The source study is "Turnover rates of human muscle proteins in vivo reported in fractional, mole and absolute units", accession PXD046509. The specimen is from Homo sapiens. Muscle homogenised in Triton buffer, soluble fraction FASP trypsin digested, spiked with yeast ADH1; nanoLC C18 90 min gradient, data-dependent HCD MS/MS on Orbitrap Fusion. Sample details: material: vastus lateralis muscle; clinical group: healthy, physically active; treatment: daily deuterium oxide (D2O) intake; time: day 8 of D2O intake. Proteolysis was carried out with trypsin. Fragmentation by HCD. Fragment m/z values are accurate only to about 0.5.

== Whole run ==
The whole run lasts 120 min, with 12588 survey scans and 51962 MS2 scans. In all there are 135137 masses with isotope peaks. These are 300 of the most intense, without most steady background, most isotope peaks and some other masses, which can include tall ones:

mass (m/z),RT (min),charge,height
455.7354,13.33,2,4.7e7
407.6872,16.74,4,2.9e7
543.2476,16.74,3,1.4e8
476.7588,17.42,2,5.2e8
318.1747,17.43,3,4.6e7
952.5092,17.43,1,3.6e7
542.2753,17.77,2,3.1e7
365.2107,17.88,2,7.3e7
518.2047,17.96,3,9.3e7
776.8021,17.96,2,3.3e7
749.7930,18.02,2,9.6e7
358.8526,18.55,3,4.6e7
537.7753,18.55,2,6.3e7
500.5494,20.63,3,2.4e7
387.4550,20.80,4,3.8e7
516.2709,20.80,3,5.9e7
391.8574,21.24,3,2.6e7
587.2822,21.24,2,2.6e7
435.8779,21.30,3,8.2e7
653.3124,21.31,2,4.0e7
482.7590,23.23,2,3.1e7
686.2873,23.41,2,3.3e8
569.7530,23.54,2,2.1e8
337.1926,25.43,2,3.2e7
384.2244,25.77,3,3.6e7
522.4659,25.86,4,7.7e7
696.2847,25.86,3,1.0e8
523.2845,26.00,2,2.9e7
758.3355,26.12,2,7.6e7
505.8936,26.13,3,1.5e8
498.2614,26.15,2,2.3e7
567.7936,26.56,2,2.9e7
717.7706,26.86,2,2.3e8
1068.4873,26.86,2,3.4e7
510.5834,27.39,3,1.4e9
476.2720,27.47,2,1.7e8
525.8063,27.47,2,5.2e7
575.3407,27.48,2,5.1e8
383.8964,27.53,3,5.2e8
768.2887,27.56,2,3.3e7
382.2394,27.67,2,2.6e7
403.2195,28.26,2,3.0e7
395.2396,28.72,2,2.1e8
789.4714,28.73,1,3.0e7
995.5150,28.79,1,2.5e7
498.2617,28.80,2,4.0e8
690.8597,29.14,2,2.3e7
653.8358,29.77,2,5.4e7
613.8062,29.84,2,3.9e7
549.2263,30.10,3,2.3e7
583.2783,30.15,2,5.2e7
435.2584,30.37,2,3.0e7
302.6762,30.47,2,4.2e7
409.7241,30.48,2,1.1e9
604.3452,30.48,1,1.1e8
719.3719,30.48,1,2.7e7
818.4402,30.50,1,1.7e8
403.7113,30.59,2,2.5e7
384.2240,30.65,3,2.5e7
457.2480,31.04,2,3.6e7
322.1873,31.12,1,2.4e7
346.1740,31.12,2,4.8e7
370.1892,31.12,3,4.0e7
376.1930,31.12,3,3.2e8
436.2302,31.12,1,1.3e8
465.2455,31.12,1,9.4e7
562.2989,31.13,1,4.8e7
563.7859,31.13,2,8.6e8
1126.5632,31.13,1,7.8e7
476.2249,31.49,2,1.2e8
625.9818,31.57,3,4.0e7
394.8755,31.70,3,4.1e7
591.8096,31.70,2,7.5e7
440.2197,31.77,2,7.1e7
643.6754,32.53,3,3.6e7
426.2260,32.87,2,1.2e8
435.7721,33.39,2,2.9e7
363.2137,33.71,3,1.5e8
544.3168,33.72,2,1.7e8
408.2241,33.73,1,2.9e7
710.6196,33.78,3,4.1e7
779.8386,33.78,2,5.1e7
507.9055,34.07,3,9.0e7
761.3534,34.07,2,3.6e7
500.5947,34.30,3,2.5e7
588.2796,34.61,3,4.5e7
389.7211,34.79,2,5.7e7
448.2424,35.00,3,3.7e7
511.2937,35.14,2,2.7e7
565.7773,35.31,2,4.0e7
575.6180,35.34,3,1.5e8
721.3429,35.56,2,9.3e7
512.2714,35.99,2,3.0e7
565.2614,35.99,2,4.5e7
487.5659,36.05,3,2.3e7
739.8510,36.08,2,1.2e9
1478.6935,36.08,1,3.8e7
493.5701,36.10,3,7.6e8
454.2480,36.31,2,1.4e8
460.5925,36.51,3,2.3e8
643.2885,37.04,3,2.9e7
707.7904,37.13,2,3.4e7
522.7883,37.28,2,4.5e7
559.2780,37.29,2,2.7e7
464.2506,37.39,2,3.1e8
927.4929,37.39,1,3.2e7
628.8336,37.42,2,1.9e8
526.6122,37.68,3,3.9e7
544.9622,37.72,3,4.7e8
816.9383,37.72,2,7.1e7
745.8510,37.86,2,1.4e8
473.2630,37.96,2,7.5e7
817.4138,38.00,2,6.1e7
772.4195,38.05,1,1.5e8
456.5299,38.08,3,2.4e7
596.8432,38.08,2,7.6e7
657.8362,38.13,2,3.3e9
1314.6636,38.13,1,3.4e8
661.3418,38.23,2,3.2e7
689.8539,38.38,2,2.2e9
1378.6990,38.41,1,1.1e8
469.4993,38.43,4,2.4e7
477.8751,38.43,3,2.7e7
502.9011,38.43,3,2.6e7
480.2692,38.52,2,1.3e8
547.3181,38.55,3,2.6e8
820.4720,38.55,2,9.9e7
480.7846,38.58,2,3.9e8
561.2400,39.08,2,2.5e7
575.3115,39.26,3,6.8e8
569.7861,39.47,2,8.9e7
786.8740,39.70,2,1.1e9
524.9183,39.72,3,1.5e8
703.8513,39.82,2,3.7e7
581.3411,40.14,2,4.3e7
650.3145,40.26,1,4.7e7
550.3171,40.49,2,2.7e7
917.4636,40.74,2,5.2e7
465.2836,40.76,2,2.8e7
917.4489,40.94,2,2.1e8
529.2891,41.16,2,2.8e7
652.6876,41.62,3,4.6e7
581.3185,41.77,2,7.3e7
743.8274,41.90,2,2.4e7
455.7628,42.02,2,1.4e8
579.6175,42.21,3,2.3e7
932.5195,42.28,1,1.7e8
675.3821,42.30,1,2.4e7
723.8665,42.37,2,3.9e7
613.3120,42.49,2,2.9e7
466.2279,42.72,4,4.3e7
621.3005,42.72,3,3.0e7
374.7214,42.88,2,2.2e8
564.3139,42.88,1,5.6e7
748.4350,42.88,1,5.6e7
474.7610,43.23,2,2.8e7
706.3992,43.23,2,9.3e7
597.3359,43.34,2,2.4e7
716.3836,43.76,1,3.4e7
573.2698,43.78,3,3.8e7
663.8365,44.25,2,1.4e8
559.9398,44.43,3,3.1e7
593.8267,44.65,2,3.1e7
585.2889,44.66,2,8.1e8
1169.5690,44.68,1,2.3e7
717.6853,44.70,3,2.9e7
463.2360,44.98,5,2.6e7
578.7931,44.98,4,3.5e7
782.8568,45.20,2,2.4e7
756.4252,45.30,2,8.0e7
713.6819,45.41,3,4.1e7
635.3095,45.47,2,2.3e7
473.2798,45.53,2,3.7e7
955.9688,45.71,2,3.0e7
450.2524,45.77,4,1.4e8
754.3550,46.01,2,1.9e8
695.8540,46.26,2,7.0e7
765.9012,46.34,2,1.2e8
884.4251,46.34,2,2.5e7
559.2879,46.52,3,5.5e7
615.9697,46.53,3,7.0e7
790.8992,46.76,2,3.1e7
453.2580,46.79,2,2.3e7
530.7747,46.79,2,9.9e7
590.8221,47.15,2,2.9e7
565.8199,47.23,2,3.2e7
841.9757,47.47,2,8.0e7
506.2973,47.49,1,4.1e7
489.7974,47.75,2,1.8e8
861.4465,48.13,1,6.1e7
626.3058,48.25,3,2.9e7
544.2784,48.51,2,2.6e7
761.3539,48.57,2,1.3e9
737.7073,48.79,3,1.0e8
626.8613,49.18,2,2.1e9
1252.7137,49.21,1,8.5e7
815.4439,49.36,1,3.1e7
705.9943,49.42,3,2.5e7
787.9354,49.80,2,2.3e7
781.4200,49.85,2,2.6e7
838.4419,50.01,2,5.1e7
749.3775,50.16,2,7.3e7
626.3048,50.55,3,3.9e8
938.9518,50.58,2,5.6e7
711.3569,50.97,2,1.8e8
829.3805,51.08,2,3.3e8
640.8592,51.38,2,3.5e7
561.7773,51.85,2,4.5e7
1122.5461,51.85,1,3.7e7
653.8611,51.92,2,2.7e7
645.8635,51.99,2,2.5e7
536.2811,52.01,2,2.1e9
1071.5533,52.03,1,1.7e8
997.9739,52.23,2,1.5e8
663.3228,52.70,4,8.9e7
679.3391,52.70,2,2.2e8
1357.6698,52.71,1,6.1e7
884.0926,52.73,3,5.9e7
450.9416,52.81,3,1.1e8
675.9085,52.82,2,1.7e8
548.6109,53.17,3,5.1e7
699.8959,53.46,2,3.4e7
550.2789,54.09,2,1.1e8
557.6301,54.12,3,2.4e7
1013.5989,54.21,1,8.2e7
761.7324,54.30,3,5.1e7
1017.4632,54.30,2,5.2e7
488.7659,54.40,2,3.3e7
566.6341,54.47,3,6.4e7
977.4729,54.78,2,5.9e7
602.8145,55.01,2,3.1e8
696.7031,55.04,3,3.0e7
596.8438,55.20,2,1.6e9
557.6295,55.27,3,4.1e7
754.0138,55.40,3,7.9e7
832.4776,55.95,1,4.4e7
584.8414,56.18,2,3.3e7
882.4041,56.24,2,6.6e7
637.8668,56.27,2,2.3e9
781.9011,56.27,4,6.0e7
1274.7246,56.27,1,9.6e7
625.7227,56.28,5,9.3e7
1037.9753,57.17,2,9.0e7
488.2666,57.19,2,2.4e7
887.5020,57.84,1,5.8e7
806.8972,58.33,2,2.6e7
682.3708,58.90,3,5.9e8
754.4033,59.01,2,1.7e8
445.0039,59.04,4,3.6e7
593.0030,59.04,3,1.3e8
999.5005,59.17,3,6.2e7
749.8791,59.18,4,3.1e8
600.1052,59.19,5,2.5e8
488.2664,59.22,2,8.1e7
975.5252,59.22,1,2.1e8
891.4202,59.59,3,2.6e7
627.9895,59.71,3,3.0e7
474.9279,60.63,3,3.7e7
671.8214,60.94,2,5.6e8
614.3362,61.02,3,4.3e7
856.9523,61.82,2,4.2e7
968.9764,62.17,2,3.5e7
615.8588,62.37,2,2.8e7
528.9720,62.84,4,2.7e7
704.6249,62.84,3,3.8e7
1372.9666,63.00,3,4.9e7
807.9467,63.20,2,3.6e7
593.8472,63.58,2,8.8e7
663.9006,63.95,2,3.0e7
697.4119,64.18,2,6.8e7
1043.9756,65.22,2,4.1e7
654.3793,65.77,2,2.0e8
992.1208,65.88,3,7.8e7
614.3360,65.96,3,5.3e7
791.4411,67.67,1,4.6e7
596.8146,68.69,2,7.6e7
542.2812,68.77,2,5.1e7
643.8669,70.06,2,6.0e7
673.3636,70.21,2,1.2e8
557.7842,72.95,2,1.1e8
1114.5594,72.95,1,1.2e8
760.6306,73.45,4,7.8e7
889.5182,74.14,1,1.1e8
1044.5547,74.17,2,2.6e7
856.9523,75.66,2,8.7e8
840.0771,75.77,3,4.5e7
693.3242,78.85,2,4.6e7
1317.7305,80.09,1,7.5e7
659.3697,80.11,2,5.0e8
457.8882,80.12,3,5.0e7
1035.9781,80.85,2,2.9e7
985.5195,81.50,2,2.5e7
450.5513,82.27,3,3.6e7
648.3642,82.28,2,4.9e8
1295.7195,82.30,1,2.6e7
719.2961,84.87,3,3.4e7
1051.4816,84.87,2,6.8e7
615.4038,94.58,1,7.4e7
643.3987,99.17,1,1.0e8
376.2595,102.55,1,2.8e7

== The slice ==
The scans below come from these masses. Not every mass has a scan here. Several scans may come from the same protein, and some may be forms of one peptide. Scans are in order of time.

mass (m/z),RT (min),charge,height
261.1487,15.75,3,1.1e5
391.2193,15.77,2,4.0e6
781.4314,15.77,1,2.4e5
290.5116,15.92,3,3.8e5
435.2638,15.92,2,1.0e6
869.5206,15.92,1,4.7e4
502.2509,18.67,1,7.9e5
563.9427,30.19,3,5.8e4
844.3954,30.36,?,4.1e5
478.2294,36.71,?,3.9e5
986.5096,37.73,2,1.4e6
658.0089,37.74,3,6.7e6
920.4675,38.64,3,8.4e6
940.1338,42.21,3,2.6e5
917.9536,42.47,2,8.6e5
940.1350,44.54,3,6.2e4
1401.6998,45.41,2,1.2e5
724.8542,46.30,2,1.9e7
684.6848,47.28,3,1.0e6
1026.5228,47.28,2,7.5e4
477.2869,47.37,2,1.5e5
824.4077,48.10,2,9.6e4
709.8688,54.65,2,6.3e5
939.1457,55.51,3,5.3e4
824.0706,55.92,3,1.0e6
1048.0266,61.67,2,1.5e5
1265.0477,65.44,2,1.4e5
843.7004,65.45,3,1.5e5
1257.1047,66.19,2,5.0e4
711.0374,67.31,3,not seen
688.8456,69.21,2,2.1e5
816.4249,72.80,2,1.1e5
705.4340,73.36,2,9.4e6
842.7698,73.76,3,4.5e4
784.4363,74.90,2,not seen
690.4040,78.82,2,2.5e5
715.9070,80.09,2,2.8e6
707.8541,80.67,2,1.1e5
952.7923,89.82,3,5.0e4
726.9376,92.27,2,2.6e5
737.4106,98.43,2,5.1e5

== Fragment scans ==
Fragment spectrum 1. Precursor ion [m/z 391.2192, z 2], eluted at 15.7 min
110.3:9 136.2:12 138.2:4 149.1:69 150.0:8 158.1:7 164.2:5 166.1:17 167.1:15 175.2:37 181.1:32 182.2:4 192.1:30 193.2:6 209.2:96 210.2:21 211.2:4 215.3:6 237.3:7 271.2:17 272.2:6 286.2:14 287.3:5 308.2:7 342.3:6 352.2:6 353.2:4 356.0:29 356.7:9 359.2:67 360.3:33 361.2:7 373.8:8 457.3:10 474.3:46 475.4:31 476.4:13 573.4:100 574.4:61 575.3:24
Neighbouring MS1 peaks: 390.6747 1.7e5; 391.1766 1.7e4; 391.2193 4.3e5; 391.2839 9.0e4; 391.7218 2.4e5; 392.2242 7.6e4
Peptide matches:
#1 AHVDALR | secure
Protein: Apolipoprotein A-I (APOA1, P02647)
Peak identities: 175.2: y(1)+, 359.2: y(3)+, 474.3: y(4)+, 573.4: y(5)+, 356.0: y(6)++, 209.2: b(2)+, 308.2: b(3)+, 158.1: y(1)-NH3+, 271.2: y(2)-NH3+, 342.3: y(3)-NH3+, 457.3: y(4)-NH3+, 181.1: a(2)+, 110.3: imm(H)

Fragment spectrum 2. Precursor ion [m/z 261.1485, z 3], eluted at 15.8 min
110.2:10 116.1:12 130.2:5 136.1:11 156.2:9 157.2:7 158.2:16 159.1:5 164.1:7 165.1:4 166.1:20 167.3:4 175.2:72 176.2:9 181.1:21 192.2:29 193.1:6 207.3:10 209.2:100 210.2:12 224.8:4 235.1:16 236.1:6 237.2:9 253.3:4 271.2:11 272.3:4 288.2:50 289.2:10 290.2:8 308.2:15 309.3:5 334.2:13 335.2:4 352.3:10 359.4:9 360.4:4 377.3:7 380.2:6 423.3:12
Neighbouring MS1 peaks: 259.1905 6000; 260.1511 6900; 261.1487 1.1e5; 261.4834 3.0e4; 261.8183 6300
Same neutral mass as scan 1, at another charge and at about the same time. Shared peaks include scan 1's b(2)+, b(3)+, y(1)+ and y(3)+.
Peptide matches:
#1 AHVDALR | secure
Protein: Apolipoprotein A-I (APOA1, P02647)
Peak identities: 175.2: y(1)+, 288.2: y(2)+, 359.4: y(3)+, 209.2: b(2)+, 308.2: b(3)+, 423.3: b(4)+, 158.2: y(1)-NH3+, 271.2: y(2)-NH3+, 181.1: a(2)+, 110.2: imm(H)

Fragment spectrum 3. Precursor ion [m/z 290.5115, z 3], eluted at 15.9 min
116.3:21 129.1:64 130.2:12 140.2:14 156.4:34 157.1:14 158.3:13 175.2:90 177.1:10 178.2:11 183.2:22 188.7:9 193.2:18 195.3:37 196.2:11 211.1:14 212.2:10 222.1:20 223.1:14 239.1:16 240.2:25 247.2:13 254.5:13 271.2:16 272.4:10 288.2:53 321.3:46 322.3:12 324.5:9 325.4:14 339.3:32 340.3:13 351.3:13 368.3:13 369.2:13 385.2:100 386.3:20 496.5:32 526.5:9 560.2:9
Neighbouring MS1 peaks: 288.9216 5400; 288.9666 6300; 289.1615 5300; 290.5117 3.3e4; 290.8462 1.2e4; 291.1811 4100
Peptide matches:
#1 QKVEPLR | probable
Protein: Apolipoprotein A-I (APOA1, P02647)
Peak identities: 175.2: y(1)+, 288.2: y(2)+, 385.2: y(3)+, 129.1: b(2)++, 157.1: y(1)-H2O+, 271.2: y(2)-NH3+, 368.3: y(3)-NH3+, 239.1: b(2)-H2O+, 339.3: b(6)-H2O++ or b(3)-NH3+, 386.3: y(3)+ 13C

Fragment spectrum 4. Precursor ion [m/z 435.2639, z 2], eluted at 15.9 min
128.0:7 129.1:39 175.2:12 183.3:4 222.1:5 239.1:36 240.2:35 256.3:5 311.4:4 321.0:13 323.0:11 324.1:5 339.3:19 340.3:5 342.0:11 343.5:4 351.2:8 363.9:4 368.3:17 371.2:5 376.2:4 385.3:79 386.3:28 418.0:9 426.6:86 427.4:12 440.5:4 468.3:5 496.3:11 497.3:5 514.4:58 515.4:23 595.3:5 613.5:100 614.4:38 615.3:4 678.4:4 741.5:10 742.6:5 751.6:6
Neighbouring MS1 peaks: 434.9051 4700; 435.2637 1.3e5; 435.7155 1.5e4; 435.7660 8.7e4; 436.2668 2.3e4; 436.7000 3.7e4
Peptide matches:
#1 QKVEPLR | secure
Protein: Apolipoprotein A-I (APOA1, P02647)
Peak identities: 175.2: y(1)+, 385.3: y(3)+, 514.4: y(4)+, 613.5: y(5)+, 741.5: y(6)+, 371.2: y(6)++, 368.3: y(3)-NH3+, 496.3: y(4)-H2O+, 595.3: y(5)-H2O+, 239.1: b(2)-H2O+, 339.3: b(3)-NH3+, 468.3: b(4)-NH3+, 678.4: b(6)-NH3+, 426.6: precursor-H2O++, 386.3: y(3)+ 13C, 515.4: y(4)+ 13C, 614.4: y(5)+ 13C, 742.6: y(6)+ 13C

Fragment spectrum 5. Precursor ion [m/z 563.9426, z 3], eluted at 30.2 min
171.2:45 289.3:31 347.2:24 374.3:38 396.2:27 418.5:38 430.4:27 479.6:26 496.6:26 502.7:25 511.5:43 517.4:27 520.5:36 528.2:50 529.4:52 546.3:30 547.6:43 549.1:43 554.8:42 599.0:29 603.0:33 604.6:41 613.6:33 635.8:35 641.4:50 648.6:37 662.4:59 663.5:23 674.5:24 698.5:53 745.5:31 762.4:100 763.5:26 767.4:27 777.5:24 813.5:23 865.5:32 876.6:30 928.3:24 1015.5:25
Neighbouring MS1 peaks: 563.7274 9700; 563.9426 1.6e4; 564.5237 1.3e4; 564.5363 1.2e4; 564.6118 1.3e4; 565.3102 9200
Peptide matches:
#1 (+43.01)-RLQSIGTENTEENR | favoured
Protein: Fructose-bisphosphate aldolase A (ALDOA, P04075), if the peptide is right
Peak identities: 289.3: y(2)+, 418.5: y(3)+, 547.6: y(4)+, 648.6: y(5)+, 762.4: y(6)+, 528.2: b(4)+, 641.4: b(5)+, 698.5: b(6)+, 928.3: b(8)+, 763.5: y(6)+ 13C

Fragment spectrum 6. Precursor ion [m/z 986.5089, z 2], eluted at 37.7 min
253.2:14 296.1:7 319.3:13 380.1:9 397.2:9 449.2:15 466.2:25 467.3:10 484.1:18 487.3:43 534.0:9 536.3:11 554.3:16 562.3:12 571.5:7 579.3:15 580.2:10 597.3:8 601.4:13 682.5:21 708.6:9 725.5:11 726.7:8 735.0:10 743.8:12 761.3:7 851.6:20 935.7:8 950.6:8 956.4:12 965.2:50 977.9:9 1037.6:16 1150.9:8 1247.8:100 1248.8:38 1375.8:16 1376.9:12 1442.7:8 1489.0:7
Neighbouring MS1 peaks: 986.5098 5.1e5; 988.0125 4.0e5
Peptide matches:
#1 (+43.01)-HDTSLKPISVSYNPATAK | probable
Protein: Carbonic anhydrase 1 (CA1, P00915)
Peak identities: 319.3: y(3)+, 487.3: y(5)+, 601.4: y(6)+, 851.6: y(8)+, 950.6: y(9)+, 1037.6: y(10)+, 1150.9: y(11)+, 1247.8: y(12)+, 1375.8: y(13)+, 1489.0: y(14)+, 296.1: b(2)+, 397.2: b(3)+, 484.1: b(4)+, 597.3: b(5)+, 725.5: b(6)+, 935.7: b(8)+, 466.2: b(4)-H2O+, 579.3: b(5)-H2O+, 708.6: b(6)-NH3+, 977.9: precursor-H2O++, 467.3: b(4)-H2O+ 13C, 1248.8: y(12)+ 13C, 1376.9: y(13)+ 13C

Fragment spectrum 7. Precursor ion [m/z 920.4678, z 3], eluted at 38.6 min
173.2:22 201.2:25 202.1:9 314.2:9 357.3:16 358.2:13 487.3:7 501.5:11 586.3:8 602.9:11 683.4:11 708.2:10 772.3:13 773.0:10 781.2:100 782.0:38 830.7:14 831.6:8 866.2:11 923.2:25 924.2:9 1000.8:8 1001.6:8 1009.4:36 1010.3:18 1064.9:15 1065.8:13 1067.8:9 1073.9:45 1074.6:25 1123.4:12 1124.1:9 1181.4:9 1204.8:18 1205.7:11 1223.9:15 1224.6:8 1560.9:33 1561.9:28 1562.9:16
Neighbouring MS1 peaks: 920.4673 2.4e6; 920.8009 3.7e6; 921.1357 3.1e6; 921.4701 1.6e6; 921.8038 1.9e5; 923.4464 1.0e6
Peptide matches:
#1 SLLSNVEGDNAVPMQHNNRPTQPLK | secure
Protein: Carbonic anhydrase 1 (CA1, P00915)
Peak identities: 357.3: y(3)+, 586.3: y(5)+, 683.4: y(6)+, 1067.8: y(9)+, 1204.8: y(10)+, 602.9: y(10)++, 1560.9: y(13)+, 781.2: y(13)++, 830.7: y(14)++, 866.2: y(15)++, 923.2: y(16)++, 1009.4: y(18)++, 1073.9: y(19)++, 1123.4: y(20)++, 1223.9: y(22)++, 201.2: b(2)+, 314.2: b(3)+, 173.2: a(2)+, 487.3: a(5)+, 1001.6: a(10)+, 1205.7: y(10)+ 13C, 1561.9: y(13)+ 13C

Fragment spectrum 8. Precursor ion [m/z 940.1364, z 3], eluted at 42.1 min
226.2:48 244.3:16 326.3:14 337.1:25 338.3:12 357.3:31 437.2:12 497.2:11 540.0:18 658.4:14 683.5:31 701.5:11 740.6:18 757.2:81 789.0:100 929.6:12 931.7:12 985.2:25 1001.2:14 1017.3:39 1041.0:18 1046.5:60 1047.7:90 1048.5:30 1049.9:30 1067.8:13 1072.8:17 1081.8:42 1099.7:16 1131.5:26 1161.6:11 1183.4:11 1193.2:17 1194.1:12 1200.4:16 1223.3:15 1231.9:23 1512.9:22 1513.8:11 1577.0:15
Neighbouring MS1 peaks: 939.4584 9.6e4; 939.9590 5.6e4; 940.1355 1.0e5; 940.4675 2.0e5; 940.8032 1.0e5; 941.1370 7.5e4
Peptide matches:
#1 (+43.01)-SLLSNVEGDNAVPM(+15.99)QHNNRPTQPLK | outside chance
Protein: Carbonic anhydrase 1 (CA1, P00915), if the peptide is right
Peak identities: 683.5: y(6)+, 1067.8: y(9)+, 740.6: y(12)++, 1577.0: y(13)+, 789.0: y(13)++, 1017.3: y(18)++, 1081.8: y(19)++, 1131.5: y(20)++, 244.3: b(2)+, 226.2: b(2)-H2O+, 357.3: y(3)+ or b(3)+, 1072.8: y(19)-H2O++ or b(10)+, 1231.9: y(22)++ or b(22)++

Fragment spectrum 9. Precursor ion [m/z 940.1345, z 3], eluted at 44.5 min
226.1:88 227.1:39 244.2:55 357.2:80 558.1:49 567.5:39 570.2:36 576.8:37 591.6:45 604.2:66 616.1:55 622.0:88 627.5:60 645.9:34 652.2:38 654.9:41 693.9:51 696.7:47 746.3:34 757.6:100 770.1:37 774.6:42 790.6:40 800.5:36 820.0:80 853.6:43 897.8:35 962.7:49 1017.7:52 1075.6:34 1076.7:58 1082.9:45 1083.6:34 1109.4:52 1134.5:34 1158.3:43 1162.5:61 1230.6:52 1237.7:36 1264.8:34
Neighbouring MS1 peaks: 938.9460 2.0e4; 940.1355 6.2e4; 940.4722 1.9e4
Peptide matches: no peptide assigned

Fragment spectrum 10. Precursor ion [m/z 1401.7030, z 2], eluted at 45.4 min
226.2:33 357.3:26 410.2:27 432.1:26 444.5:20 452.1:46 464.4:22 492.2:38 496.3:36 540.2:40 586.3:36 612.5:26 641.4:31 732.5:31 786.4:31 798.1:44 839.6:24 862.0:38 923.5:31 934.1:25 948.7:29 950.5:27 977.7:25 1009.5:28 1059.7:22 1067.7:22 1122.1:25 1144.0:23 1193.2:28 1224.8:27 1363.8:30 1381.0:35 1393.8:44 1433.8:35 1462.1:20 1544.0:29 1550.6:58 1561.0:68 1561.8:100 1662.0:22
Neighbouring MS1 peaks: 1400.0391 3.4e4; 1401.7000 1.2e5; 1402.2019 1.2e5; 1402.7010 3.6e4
Peptide matches:
#1 (+43.01)-SLLSNVEGDNAVPMQHNNRPTQPLK | outside chance
Protein: Carbonic anhydrase 1 (CA1, P00915), if the peptide is right
Peak identities: 586.3: y(5)+, 839.6: y(7)+, 1067.7: y(9)+, 732.5: y(12)++, 1561.0: y(13)+, 1009.5: y(18)++, 444.5: b(4)+, 786.4: b(7)+, 226.2: b(2)-H2O+, 540.2: b(5)-H2O+, 357.3: y(3)+ or b(3)+

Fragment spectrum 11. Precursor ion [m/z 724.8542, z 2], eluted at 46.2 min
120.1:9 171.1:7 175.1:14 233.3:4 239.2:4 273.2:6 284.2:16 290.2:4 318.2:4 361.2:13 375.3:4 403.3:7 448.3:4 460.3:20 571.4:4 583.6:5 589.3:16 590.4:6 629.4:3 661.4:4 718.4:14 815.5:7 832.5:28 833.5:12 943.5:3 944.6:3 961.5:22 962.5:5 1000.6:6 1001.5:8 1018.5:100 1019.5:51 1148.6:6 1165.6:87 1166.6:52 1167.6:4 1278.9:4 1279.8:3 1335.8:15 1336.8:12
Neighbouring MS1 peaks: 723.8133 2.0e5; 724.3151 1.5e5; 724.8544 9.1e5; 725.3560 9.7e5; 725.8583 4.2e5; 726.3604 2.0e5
Peptide matches:
#1 IGIFGENEEVADR | secure
Protein: Sarcoplasmic/endoplasmic reticulum calcium ATPase 1 (ATP2A1, O14983)
Peak identities: 175.1: y(1)+, 290.2: y(2)+, 361.2: y(3)+, 460.3: y(4)+, 589.3: y(5)+, 718.4: y(6)+, 832.5: y(7)+, 961.5: y(8)+, 1018.5: y(9)+, 1165.6: y(10)+, 583.6: y(10)++, 1335.8: y(12)+, 171.1: b(2)+, 284.2: b(3)+, 273.2: y(2)-NH3+, 571.4: y(5)-H2O+, 815.5: y(7)-NH3+, 943.5: y(8)-H2O+, 944.6: y(8)-NH3+, 1000.6: y(9)-H2O+, 1001.5: y(9)-NH3+, 1148.6: y(10)-NH3+, 403.3: a(4)+, 120.1: imm(F), 590.4: y(5)+ 13C, 833.5: y(7)+ 13C, 962.5: y(8)+ 13C, 1019.5: y(9)+ 13C, 1166.6: y(10)+ 13C, 1336.8: y(12)+ 13C

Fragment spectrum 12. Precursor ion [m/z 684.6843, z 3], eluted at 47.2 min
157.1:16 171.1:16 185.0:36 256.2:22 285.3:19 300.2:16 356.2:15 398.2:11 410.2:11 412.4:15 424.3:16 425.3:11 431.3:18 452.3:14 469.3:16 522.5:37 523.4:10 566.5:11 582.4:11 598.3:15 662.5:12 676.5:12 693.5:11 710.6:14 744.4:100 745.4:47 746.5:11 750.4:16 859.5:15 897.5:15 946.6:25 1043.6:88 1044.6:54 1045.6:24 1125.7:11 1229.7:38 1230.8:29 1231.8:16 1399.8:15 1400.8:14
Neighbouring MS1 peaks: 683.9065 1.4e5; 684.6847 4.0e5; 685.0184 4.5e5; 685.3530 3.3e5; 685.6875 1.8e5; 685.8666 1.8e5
Peptide matches:
#1 IAAVNLAGIGEPSDPSEHFK | secure
Protein: Myomesin-2 (MYOM2, P54296)
Peak identities: 431.3: y(3)+, 744.4: y(6)+, 859.5: y(7)+, 946.6: y(8)+, 1043.6: y(9)+, 522.5: y(9)++, 1229.7: y(11)+, 1399.8: y(13)+, 185.0: b(2)+, 256.2: b(3)+, 469.3: b(5)+, 582.4: b(6)+, 710.6: b(8)+, 412.4: b(9)++, 452.3: b(5)-NH3+, 693.5: b(8)-NH3+, 157.1: a(2)+, 745.4: y(6)+ 13C, 1044.6: y(9)+ 13C, 1230.8: y(11)+ 13C, 1400.8: y(13)+ 13C

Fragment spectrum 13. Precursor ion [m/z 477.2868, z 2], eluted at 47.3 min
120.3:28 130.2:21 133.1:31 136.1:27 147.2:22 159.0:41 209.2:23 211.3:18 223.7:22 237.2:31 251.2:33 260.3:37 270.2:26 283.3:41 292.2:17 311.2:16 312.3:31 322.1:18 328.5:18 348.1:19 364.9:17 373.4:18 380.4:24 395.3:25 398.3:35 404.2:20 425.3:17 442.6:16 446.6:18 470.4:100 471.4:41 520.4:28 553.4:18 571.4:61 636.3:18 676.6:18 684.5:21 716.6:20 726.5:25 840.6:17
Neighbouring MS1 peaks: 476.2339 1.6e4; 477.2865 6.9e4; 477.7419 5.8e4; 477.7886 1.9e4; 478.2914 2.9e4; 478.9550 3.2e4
Peptide matches:
#1 GTEVPPLIK | probable
Protein: Matrix-remodeling-associated protein 5 (MXRA5, Q9NR99)
Peak identities: 147.2: y(1)+, 373.4: y(3)+, 470.4: y(4)+, 398.3: y(7)++, 159.0: b(2)+, 130.2: y(1)-NH3+, 270.2: b(3)-H2O+, 676.6: b(7)-H2O+, 260.3: y(2)+ or a(3)+, 471.4: y(4)+ 13C

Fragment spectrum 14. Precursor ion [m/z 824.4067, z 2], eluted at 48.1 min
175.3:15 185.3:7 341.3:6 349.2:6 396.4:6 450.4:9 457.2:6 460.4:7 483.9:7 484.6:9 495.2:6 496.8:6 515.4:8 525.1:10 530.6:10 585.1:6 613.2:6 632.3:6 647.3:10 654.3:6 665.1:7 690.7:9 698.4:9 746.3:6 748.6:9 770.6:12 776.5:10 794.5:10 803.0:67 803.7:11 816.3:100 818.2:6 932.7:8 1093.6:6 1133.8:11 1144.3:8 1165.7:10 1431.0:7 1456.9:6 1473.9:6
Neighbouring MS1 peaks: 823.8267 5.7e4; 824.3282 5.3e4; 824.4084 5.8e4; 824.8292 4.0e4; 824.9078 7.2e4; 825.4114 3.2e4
Peptide matches: no confident match

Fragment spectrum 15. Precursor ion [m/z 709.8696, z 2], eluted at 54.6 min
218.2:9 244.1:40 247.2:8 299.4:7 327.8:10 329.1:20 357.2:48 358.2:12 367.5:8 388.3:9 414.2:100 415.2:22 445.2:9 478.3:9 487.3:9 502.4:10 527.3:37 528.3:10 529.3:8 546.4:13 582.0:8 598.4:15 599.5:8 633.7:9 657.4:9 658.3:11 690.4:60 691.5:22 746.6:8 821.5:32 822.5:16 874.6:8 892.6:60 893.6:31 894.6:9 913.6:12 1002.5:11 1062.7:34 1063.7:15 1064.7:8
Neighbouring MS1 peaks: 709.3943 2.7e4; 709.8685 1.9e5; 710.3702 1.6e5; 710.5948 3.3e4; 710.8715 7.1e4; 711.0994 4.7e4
Peptide matches:
#1 (+43.01)-AEIGIAMGSGTAVAK | probable
Protein: Sarcoplasmic/endoplasmic reticulum calcium ATPase 1 (ATP2A1, O14983) (or a close relative)
Peak identities: 218.2: y(2)+, 388.3: y(4)+, 546.4: y(6)+, 690.4: y(8)+, 821.5: y(9)+, 892.6: y(10)+, 1062.7: y(12)+, 244.1: b(2)+, 357.2: b(3)+, 414.2: b(4)+, 527.3: b(5)+, 598.4: b(6)+, 299.4: y(3)-H2O+, 329.1: a(3)+, 358.2: b(3)+ 13C, 415.2: b(4)+ 13C, 528.3: b(5)+ 13C, 599.5: b(6)+ 13C, 691.5: y(8)+ 13C, 822.5: y(9)+ 13C, 893.6: y(10)+ 13C, 1063.7: y(12)+ 13C

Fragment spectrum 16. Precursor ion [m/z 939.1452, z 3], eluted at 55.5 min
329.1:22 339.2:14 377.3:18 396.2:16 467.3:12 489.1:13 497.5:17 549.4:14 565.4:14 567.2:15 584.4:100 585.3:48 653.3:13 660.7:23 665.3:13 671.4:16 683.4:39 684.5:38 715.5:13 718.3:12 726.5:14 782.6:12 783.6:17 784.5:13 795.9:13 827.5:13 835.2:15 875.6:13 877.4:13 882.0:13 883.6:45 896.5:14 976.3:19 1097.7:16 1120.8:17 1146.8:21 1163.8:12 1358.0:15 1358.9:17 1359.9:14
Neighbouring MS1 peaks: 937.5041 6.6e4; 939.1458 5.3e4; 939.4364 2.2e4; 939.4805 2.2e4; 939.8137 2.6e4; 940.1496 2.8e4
Peptide matches:
#1 (+43.01)-HGLSEPSEITSPIQAQDVTVVPSAPGR | outside chance
Protein: Myomesin-2 (MYOM2, P54296), if the peptide is right
Peak identities: 329.1: y(3)+, 584.4: y(6)+, 683.4: y(7)+, 782.6: y(8)+, 883.6: y(9)+, 1097.7: y(11)+, 567.2: b(5)+, 497.5: b(9)++, 795.9: b(15)++, 549.4: b(5)-H2O+ or y(11)++, 585.3: y(6)+ 13C

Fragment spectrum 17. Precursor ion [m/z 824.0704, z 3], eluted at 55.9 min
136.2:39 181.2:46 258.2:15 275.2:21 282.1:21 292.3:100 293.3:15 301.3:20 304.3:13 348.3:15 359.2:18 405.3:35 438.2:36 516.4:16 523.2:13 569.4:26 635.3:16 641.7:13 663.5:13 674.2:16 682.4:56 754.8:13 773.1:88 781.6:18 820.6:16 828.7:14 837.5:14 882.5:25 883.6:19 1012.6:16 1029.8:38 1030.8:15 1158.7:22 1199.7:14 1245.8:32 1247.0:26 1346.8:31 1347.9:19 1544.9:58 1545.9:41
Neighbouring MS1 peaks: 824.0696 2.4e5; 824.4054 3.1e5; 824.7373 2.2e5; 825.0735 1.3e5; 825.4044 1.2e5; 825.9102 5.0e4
Peptide matches:
#1 YQLYTGAEPTTSEFTVLMHGPK | secure
Protein: Sarcalumenin (SRL, Q86TD4)
Peak identities: 301.3: y(3)+, 438.2: y(4)+, 569.4: y(5)+, 682.4: y(6)+, 781.6: y(7)+, 882.5: y(8)+, 1029.8: y(9)+, 1158.7: y(10)+, 1245.8: y(11)+, 1346.8: y(12)+, 674.2: y(12)++, 1544.9: y(14)+, 773.1: y(14)++, 837.5: y(15)++, 635.3: y(18)+++, 292.3: b(2)+, 405.3: b(3)+, 1012.6: y(9)-NH3+, 828.7: y(15)-H2O++, 275.2: b(2)-NH3+, 136.2: imm(Y), 1030.8: y(9)+ 13C, 1347.9: y(12)+ 13C, 1545.9: y(14)+ 13C

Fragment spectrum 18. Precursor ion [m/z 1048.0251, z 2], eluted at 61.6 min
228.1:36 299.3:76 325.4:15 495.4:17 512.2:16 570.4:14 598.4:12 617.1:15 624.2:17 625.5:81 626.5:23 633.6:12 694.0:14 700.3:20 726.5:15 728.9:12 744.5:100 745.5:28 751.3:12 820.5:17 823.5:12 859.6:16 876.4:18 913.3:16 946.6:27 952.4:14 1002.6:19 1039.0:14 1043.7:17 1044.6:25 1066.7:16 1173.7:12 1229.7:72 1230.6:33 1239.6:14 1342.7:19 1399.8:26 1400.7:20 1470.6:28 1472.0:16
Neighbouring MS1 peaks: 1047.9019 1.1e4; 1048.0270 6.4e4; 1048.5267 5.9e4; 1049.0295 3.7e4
Relative to scan 12, the neutral mass is about 43.00 Da heavier. Shared peaks include scan 12's y(6)+, y(7)+, y(8)+, y(9)+, y(11)+ and y(13)+. Moved by the same mass: scan 12's b(2)+ to 228.1, b(3)+ to 299.3, b(5)+ to 512.2, b(6)+ to 625.5.
Peptide matches:
#1 (+43.01)-IAAVNLAGIGEPSDPSEHFK | favoured
Protein: Myomesin-2 (MYOM2, P54296), if the peptide is right
Peak identities: 744.5: y(6)+, 859.6: y(7)+, 946.6: y(8)+, 1043.7: y(9)+, 1229.7: y(11)+, 1342.7: y(12)+, 1399.8: y(13)+, 1470.6: y(14)+, 228.1: b(2)+, 299.3: b(3)+, 512.2: b(5)+, 625.5: b(6)+, 726.5: y(6)-H2O+, 495.4: b(5)-NH3+, 1039.0: precursor-H2O++, 626.5: b(6)+ 13C, 745.5: y(6)+ 13C, 1230.6: y(11)+ 13C, 1400.7: y(13)+ 13C

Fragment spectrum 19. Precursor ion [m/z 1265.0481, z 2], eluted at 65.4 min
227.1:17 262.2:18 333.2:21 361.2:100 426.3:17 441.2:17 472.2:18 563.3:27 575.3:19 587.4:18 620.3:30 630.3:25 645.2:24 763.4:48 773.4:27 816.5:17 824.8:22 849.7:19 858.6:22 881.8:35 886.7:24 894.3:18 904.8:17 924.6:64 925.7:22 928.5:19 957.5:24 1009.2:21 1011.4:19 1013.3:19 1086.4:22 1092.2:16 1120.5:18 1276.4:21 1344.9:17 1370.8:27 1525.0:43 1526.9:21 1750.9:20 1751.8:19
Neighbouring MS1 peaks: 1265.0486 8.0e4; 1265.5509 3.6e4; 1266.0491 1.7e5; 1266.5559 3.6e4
Peptide matches:
#1 C(+57.02)EAWTMPEPGPAYDLTFC(+57.02)EVR | probable
Protein: Myomesin-2 (MYOM2, P54296)
Peak identities: 563.3: y(4)+, 924.6: y(7)+, 1370.8: y(11)+, 1525.0: y(13)+, 1750.9: y(15)+, 1120.5: y(19)++, 361.2: b(3)+, 630.3: b(5)-H2O+, 262.2: a(2)+, 333.2: a(3)+, 620.3: a(5)+, 925.7: y(7)+ 13C, 1751.8: y(15)+ 13C

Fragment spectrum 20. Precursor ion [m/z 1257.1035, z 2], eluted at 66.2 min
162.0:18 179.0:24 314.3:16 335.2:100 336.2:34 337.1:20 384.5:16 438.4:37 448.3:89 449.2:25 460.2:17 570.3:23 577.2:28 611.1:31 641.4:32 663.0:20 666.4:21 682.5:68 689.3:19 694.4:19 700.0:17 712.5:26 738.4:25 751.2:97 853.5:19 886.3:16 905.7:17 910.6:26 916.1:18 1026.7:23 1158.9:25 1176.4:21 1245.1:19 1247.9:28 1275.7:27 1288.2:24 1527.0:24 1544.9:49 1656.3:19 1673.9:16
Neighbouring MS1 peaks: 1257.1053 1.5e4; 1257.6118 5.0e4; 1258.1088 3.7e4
Peptide matches:
#1 (+43.01)-YQLYTGAEPTTSEFTVLMHGPK | uncertain
Protein: Sarcalumenin (SRL, Q86TD4), if the peptide is right
Peak identities: 438.4: y(4)+, 682.5: y(6)+, 1544.9: y(14)+, 1673.9: y(15)+, 335.2: b(2)+, 448.3: b(3)+, 712.5: b(5)+, 694.4: b(5)-H2O+, 449.2: b(3)+ 13C

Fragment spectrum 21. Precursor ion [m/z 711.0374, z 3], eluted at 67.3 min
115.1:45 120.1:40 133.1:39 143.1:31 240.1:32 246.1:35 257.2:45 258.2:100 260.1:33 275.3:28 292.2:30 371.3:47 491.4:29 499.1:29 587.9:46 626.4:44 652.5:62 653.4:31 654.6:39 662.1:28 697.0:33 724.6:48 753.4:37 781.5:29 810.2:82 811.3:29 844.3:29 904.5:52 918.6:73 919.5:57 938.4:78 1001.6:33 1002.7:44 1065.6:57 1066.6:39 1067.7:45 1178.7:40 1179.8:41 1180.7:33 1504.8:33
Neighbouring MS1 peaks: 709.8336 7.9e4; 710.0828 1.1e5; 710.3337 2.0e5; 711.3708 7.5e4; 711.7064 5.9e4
Peptide matches:
#1 (+43.01)-VNPC(+57.02)IGGVILFHETLYQK | probable
Protein: Fructose-bisphosphate aldolase A (ALDOA, P04075)
Peak identities: 275.3: y(2)+, 652.5: y(5)+, 781.5: y(6)+, 918.6: y(7)+, 1065.6: y(8)+, 1178.7: y(9)+, 724.6: y(12)++, 1504.8: y(13)+, 753.4: y(13)++, 938.4: y(16)++, 143.1: b(1)+, 257.2: b(2)+, 115.1: a(1)+, 120.1: imm(F), 653.4: y(5)+ 13C

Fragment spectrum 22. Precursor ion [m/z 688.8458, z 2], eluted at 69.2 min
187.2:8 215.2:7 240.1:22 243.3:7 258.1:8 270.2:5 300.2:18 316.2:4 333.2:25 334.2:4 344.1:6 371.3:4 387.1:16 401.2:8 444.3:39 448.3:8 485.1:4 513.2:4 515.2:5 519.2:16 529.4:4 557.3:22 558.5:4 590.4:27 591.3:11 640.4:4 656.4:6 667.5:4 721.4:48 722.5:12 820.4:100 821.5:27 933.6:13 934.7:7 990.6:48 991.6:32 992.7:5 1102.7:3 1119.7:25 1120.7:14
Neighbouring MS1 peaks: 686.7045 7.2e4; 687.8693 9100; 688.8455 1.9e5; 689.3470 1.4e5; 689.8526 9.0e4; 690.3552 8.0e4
Peptide matches:
#1 (+43.01)-TIEGIVMAADSAR | probable
Protein: Sarcalumenin (SRL, Q86TD4)
Peak identities: 333.2: y(3)+, 448.3: y(4)+, 519.2: y(5)+, 590.4: y(6)+, 721.4: y(7)+, 820.4: y(8)+, 933.6: y(9)+, 990.6: y(10)+, 1119.7: y(11)+, 258.1: b(2)+, 387.1: b(3)+, 444.3: b(4)+, 557.3: b(5)+, 656.4: b(6)+, 316.2: y(3)-NH3+, 240.1: b(2)-H2O+, 529.4: a(5)+, 558.5: b(5)+ 13C, 591.3: y(6)+ 13C, 722.5: y(7)+ 13C, 821.5: y(8)+ 13C, 934.7: y(9)+ 13C, 991.6: y(10)+ 13C, 1120.7: y(11)+ 13C

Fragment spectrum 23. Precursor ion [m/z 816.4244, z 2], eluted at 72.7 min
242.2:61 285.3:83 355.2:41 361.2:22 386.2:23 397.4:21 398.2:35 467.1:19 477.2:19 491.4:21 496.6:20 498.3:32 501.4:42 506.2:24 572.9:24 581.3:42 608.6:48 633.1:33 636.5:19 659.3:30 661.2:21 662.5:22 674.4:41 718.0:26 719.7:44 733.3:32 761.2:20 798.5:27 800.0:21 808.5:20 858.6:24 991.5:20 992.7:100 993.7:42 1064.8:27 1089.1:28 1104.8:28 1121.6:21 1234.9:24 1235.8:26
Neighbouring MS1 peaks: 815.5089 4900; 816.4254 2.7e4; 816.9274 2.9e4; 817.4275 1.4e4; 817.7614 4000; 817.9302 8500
Peptide matches: no peptide assigned

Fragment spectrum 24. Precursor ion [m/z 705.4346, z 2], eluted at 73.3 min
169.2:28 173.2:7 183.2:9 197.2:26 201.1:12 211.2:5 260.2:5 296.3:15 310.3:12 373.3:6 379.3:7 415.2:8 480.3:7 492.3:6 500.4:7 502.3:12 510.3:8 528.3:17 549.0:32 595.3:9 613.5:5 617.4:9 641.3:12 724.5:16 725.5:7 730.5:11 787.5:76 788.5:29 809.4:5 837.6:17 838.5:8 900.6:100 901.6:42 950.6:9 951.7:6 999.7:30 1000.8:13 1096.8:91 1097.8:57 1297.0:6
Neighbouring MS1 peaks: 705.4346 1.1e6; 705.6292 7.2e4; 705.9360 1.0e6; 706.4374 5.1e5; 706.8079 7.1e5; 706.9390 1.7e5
Peptide matches:
#1 ISLPVIGLDEILK | secure
Protein: Sarcoplasmic/endoplasmic reticulum calcium ATPase 1 (ATP2A1, O14983)
Peak identities: 260.2: y(2)+, 373.3: y(3)+, 502.3: y(4)+, 617.4: y(5)+, 730.5: y(6)+, 787.5: y(7)+, 900.6: y(8)+, 999.7: y(9)+, 500.4: y(9)++, 1096.8: y(10)+, 549.0: y(10)++, 1297.0: y(12)+, 201.1: b(2)+, 510.3: b(5)+, 183.2: b(2)-H2O+, 296.3: b(3)-H2O+, 492.3: b(5)-H2O+, 173.2: a(2)+, 788.5: y(7)+ 13C, 901.6: y(8)+ 13C, 1000.8: y(9)+ 13C, 1097.8: y(10)+ 13C

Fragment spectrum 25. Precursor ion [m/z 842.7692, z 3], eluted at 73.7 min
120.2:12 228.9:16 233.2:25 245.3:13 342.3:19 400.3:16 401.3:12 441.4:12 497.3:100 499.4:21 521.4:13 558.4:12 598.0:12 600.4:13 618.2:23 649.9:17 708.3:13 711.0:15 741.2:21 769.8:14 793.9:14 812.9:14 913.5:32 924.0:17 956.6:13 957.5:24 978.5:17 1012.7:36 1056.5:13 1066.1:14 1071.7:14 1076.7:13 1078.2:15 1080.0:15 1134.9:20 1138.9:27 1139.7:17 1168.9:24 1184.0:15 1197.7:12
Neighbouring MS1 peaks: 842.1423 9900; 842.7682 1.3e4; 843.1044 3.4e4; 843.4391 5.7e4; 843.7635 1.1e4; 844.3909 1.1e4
Peptide matches:
#1 FLEYETDLTFVGVVGMLDPPRK | probable
Protein: Sarcoplasmic/endoplasmic reticulum calcium ATPase 1 (ATP2A1, O14983)
Peak identities: 400.3: y(3)+, 497.3: y(4)+, 913.5: y(8)+, 1012.7: y(9)+, 1168.9: y(11)+, 793.9: y(21)+++, 978.5: y(18)-H2O++, 233.2: a(2)+, 120.2: imm(F)

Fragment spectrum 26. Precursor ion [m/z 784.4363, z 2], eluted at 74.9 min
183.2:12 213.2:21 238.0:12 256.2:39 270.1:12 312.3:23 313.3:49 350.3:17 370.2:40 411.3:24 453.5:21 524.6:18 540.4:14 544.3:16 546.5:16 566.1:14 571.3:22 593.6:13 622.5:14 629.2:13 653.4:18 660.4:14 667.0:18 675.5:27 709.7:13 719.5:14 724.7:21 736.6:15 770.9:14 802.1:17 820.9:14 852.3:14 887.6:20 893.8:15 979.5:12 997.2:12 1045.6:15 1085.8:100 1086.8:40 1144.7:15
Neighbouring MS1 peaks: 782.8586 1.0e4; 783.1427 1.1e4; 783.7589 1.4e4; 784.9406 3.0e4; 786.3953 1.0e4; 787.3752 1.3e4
Peptide matches:
#1 (+43.01)-VLGGLPDVVTIQEGK | uncertain
Protein: Myomesin-1 (MYOM1, P52179), if the peptide is right
Peak identities: 675.5: y(6)+, 1085.8: y(10)+, 256.2: b(2)+, 313.3: b(3)+, 370.2: b(4)+, 1086.8: y(10)+ 13C

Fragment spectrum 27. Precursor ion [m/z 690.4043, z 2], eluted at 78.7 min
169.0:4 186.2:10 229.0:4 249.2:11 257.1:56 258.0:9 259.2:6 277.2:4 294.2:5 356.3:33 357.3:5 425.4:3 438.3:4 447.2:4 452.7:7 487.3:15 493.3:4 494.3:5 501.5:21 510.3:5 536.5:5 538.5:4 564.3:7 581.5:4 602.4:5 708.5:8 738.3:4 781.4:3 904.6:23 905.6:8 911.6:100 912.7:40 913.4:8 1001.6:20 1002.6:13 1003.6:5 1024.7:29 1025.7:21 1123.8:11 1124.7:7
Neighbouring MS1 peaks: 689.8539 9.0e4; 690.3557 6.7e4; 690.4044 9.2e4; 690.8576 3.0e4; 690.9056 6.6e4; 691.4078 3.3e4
Peptide matches:
#1 (+43.01)-AAAVLPVLDLAQR | probable
Protein: NADH dehydrogenase [ubiquinone] flavoprotein 2, mitochondrial (NDUFV2, P19404)
Peak identities: 487.3: y(4)+, 602.4: y(5)+, 911.6: y(8)+, 1024.7: y(9)+, 1123.8: y(10)+, 186.2: b(2)+, 257.1: b(3)+, 356.3: b(4)+, 912.7: y(8)+ 13C, 1025.7: y(9)+ 13C, 1124.7: y(10)+ 13C

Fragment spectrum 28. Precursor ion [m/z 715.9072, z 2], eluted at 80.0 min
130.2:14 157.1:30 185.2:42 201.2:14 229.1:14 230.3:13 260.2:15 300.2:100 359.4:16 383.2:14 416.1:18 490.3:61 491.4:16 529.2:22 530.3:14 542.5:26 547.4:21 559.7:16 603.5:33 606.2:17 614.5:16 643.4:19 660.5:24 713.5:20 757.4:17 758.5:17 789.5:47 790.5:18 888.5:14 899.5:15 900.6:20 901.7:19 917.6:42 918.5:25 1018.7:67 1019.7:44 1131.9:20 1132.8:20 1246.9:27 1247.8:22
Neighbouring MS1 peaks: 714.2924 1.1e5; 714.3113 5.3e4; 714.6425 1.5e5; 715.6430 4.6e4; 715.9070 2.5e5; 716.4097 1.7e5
Peptide matches:
#1 ALDLTQWLMVLK | secure
Protein: Sarcoplasmic/endoplasmic reticulum calcium ATPase 1 (ATP2A1, O14983)
Peak identities: 260.2: y(2)+, 359.4: y(3)+, 490.3: y(4)+, 603.5: y(5)+, 789.5: y(6)+, 917.6: y(7)+, 1018.7: y(8)+, 1131.9: y(9)+, 1246.9: y(10)+, 185.2: b(2)+, 300.2: b(3)+, 130.2: y(1)-NH3+, 900.6: y(7)-NH3+, 157.1: a(2)+, 491.4: y(4)+ 13C, 790.5: y(6)+ 13C, 918.5: y(7)+ 13C, 1019.7: y(8)+ 13C, 1247.8: y(10)+ 13C

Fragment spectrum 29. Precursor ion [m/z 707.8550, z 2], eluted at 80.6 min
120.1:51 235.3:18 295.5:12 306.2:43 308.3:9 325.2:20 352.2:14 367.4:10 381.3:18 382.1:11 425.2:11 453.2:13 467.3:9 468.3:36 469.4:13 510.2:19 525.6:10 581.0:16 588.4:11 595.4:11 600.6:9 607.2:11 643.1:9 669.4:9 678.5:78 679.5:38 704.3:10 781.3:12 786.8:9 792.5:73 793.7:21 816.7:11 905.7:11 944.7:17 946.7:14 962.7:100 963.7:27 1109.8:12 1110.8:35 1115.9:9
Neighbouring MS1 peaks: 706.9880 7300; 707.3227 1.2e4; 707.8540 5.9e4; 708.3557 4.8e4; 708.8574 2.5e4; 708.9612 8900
Peptide matches:
#1 (+43.01)-DFFGINPISSFK | probable
Protein: Sarcalumenin (SRL, Q86TD4)
Peak identities: 381.3: y(3)+, 468.3: y(4)+, 678.5: y(6)+, 792.5: y(7)+, 962.7: y(9)+, 1109.8: y(10)+, 306.2: b(2)+, 453.2: b(3)+, 510.2: b(4)+, 944.7: y(9)-H2O+, 425.2: a(3)+, 595.4: a(5)+, 120.1: imm(F), 469.4: y(4)+ 13C, 679.5: y(6)+ 13C, 793.7: y(7)+ 13C, 963.7: y(9)+ 13C

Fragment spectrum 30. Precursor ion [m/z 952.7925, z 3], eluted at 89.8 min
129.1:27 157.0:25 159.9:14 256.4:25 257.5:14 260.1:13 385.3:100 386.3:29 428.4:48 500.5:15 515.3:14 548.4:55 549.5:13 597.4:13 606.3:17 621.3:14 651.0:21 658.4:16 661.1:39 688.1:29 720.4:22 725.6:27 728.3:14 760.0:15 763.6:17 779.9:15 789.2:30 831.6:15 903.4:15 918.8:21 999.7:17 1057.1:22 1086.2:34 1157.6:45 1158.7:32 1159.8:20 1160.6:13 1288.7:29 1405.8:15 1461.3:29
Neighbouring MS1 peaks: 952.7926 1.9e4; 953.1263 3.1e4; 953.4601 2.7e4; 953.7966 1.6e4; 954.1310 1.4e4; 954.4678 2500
Peptide matches:
#1 (+43.01)-IVEYLQSYDEITAMTGDGVNDAPALK | uncertain
Protein: Sarcoplasmic/endoplasmic reticulum calcium ATPase 1 (ATP2A1, O14983), if the peptide is right
Peak identities: 260.1: y(2)+, 428.4: y(4)+, 728.3: y(7)+, 999.7: y(10)+, 500.5: y(10)++, 1157.6: y(12)+, 1288.7: y(13)+, 157.0: b(1)+, 256.4: b(2)+, 385.3: b(3)+, 548.4: b(4)+, 597.4: y(6)-NH3+, 386.3: b(3)+ 13C, 549.5: b(4)+ 13C, 1158.7: y(12)+ 13C

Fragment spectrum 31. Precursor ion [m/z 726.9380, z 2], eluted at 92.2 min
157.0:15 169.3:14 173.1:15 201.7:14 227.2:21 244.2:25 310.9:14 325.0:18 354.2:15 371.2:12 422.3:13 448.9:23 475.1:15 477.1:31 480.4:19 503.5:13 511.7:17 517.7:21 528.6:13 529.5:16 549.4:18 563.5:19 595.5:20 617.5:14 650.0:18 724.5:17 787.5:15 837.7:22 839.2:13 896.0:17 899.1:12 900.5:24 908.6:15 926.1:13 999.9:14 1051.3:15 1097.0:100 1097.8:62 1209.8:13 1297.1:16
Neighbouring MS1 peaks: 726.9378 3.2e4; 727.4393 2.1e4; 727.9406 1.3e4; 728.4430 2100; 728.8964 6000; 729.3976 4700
Relative to scan 24, this peptide measures about 43.01 Da heavier. The peaks in common include scan 24's y(5)+, y(7)+, y(8)+, y(9)+, y(10)+ and y(12)+. Moved by the same mass: that scan's b(2)+ to 244.2.
Peptide matches:
#1 (+43.01)-ISLPVIGLDEILK | probable
Protein: Sarcoplasmic/endoplasmic reticulum calcium ATPase 1 (ATP2A1, O14983)
Peak identities: 617.5: y(5)+, 787.5: y(7)+, 900.5: y(8)+, 999.9: y(9)+, 1097.0: y(10)+, 1209.8: y(11)+, 1297.1: y(12)+, 157.0: b(1)+, 244.2: b(2)+, 1097.8: y(10)+ 13C

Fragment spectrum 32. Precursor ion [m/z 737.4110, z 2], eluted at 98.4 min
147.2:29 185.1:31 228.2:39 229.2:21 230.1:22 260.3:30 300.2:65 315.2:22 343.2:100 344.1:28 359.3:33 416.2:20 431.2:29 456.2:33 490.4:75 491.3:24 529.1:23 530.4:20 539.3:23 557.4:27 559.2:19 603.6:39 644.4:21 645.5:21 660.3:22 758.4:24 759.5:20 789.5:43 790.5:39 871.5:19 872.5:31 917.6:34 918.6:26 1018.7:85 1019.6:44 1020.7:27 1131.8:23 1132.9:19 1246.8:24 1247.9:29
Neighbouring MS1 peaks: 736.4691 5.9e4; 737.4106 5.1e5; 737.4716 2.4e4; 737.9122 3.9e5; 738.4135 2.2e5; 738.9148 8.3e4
Against scan 28, this peptide measures about 43.01 Da heavier. The peaks in common include scan 28's y(3)+, y(4)+, y(5)+, y(6)+, y(7)+, y(8)+, y(9)+ and y(10)+. Shifted by that mass: that scan's b(2)+ to 228.2, b(3)+ to 343.2.
Peptide matches:
#1 (+43.01)-ALDLTQWLMVLK | probable
Protein: Sarcoplasmic/endoplasmic reticulum calcium ATPase 1 (ATP2A1, O14983)
Peak identities: 147.2: y(1)+, 260.3: y(2)+, 359.3: y(3)+, 490.4: y(4)+, 603.6: y(5)+, 789.5: y(6)+, 917.6: y(7)+, 1018.7: y(8)+, 1131.8: y(9)+, 1246.8: y(10)+, 228.2: b(2)+, 343.2: b(3)+, 456.2: b(4)+, 557.4: b(5)+, 871.5: b(7)+, 539.3: b(5)-H2O+, 315.2: a(3)+, 491.3: y(4)+ 13C, 918.6: y(7)+ 13C, 1019.6: y(8)+ 13C, 1132.9: y(9)+ 13C

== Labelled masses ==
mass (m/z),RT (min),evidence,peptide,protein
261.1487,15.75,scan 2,AHVDALR,APOA1
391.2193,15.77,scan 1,AHVDALR,APOA1
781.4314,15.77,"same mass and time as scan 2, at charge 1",AHVDALR,APOA1
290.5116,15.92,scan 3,QKVEPLR,APOA1
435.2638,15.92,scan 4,QKVEPLR,APOA1
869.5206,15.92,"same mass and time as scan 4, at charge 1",QKVEPLR,APOA1
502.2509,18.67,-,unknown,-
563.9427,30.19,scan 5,(+43.01)-RLQSIGTENTEENR (uncertain),"ALDOA, if the peptide is right"
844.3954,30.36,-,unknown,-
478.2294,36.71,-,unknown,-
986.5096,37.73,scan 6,(+43.01)-HDTSLKPISVSYNPATAK,CA1
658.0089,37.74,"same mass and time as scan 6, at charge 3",(+43.01)-HDTSLKPISVSYNPATAK,CA1
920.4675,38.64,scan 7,SLLSNVEGDNAVPMQHNNRPTQPLK,CA1
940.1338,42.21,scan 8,(+43.01)-SLLSNVEGDNAVPM(+15.99)QHNNRPTQPLK (only a guess),"CA1, if the peptide is right"
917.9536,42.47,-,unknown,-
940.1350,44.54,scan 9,unknown,-
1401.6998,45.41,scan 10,(+43.01)-SLLSNVEGDNAVPMQHNNRPTQPLK (only a guess),"CA1, if the peptide is right"
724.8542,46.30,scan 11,IGIFGENEEVADR,ATP2A1
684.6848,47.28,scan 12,IAAVNLAGIGEPSDPSEHFK,MYOM2
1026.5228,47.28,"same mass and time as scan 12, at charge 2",IAAVNLAGIGEPSDPSEHFK,MYOM2
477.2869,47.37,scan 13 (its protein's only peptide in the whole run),GTEVPPLIK,MXRA5 (rests on one peptide)
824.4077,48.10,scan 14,unknown,-
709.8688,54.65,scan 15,(+43.01)-AEIGIAMGSGTAVAK,ATP2A1 (or a close relative)
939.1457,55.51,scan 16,(+43.01)-HGLSEPSEITSPIQAQDVTVVPSAPGR (only a guess),"MYOM2, if the peptide is right"
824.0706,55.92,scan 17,YQLYTGAEPTTSEFTVLMHGPK,SRL
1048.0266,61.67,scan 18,(+43.01)-IAAVNLAGIGEPSDPSEHFK (uncertain),"MYOM2, if the peptide is right"
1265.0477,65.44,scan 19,C(+57.02)EAWTMPEPGPAYDLTFC(+57.02)EVR,MYOM2
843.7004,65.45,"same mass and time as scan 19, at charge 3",C(+57.02)EAWTMPEPGPAYDLTFC(+57.02)EVR,MYOM2
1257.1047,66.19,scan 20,(+43.01)-YQLYTGAEPTTSEFTVLMHGPK (only a guess),"SRL, if the peptide is right"
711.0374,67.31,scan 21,(+43.01)-VNPC(+57.02)IGGVILFHETLYQK,ALDOA
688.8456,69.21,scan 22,(+43.01)-TIEGIVMAADSAR,SRL
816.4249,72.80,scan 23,unknown,-
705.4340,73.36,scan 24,ISLPVIGLDEILK,ATP2A1
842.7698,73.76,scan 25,FLEYETDLTFVGVVGMLDPPRK,ATP2A1
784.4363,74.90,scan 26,(+43.01)-VLGGLPDVVTIQEGK (only a guess),"MYOM1, if the peptide is right"
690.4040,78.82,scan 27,(+43.01)-AAAVLPVLDLAQR,NDUFV2
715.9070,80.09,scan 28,ALDLTQWLMVLK,ATP2A1
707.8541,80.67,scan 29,(+43.01)-DFFGINPISSFK,SRL
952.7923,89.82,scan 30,(+43.01)-IVEYLQSYDEITAMTGDGVNDAPALK (only a guess),"ATP2A1, if the peptide is right"
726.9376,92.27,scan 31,(+43.01)-ISLPVIGLDEILK,ATP2A1
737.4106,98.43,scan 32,(+43.01)-ALDLTQWLMVLK,ATP2A1

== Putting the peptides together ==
- Scans 1, 2, 3 and 4: 2 peptides of Apolipoprotein A-I (APOA1, P02647). These scans cover residues 141-147 and 178-184 of its 267 residues.
- Scans 6 and 7: 2 peptides of Carbonic anhydrase 1 (CA1, P00915). These scans cover residues 41-58 and 229-253 of its 261 residues. Scans 8 and 10 may belong here too.
- Scans 11, 15, 24, 25, 28, 31 and 32: 5 peptides of Sarcoplasmic/endoplasmic reticulum calcium ATPase 1 (ATP2A1, O14983). These scans cover residues 584-605, 639-651, 714-728 and 961-985 of its 1001 residues. 1 of the peptides could also come from a close relative. Scan 30 may belong here too.
- Scans 12 and 19: 2 peptides of Myomesin-2 (MYOM2, P54296). These scans cover residues 785-825 of its 1465 residues. Scans 16 and 18 may belong here too.
- Scans 17, 22 and 29: 3 peptides of Sarcalumenin (SRL, Q86TD4). These scans cover residues 121-142, 145-157 and 403-414 of its 473 residues. Scan 20 may belong here too.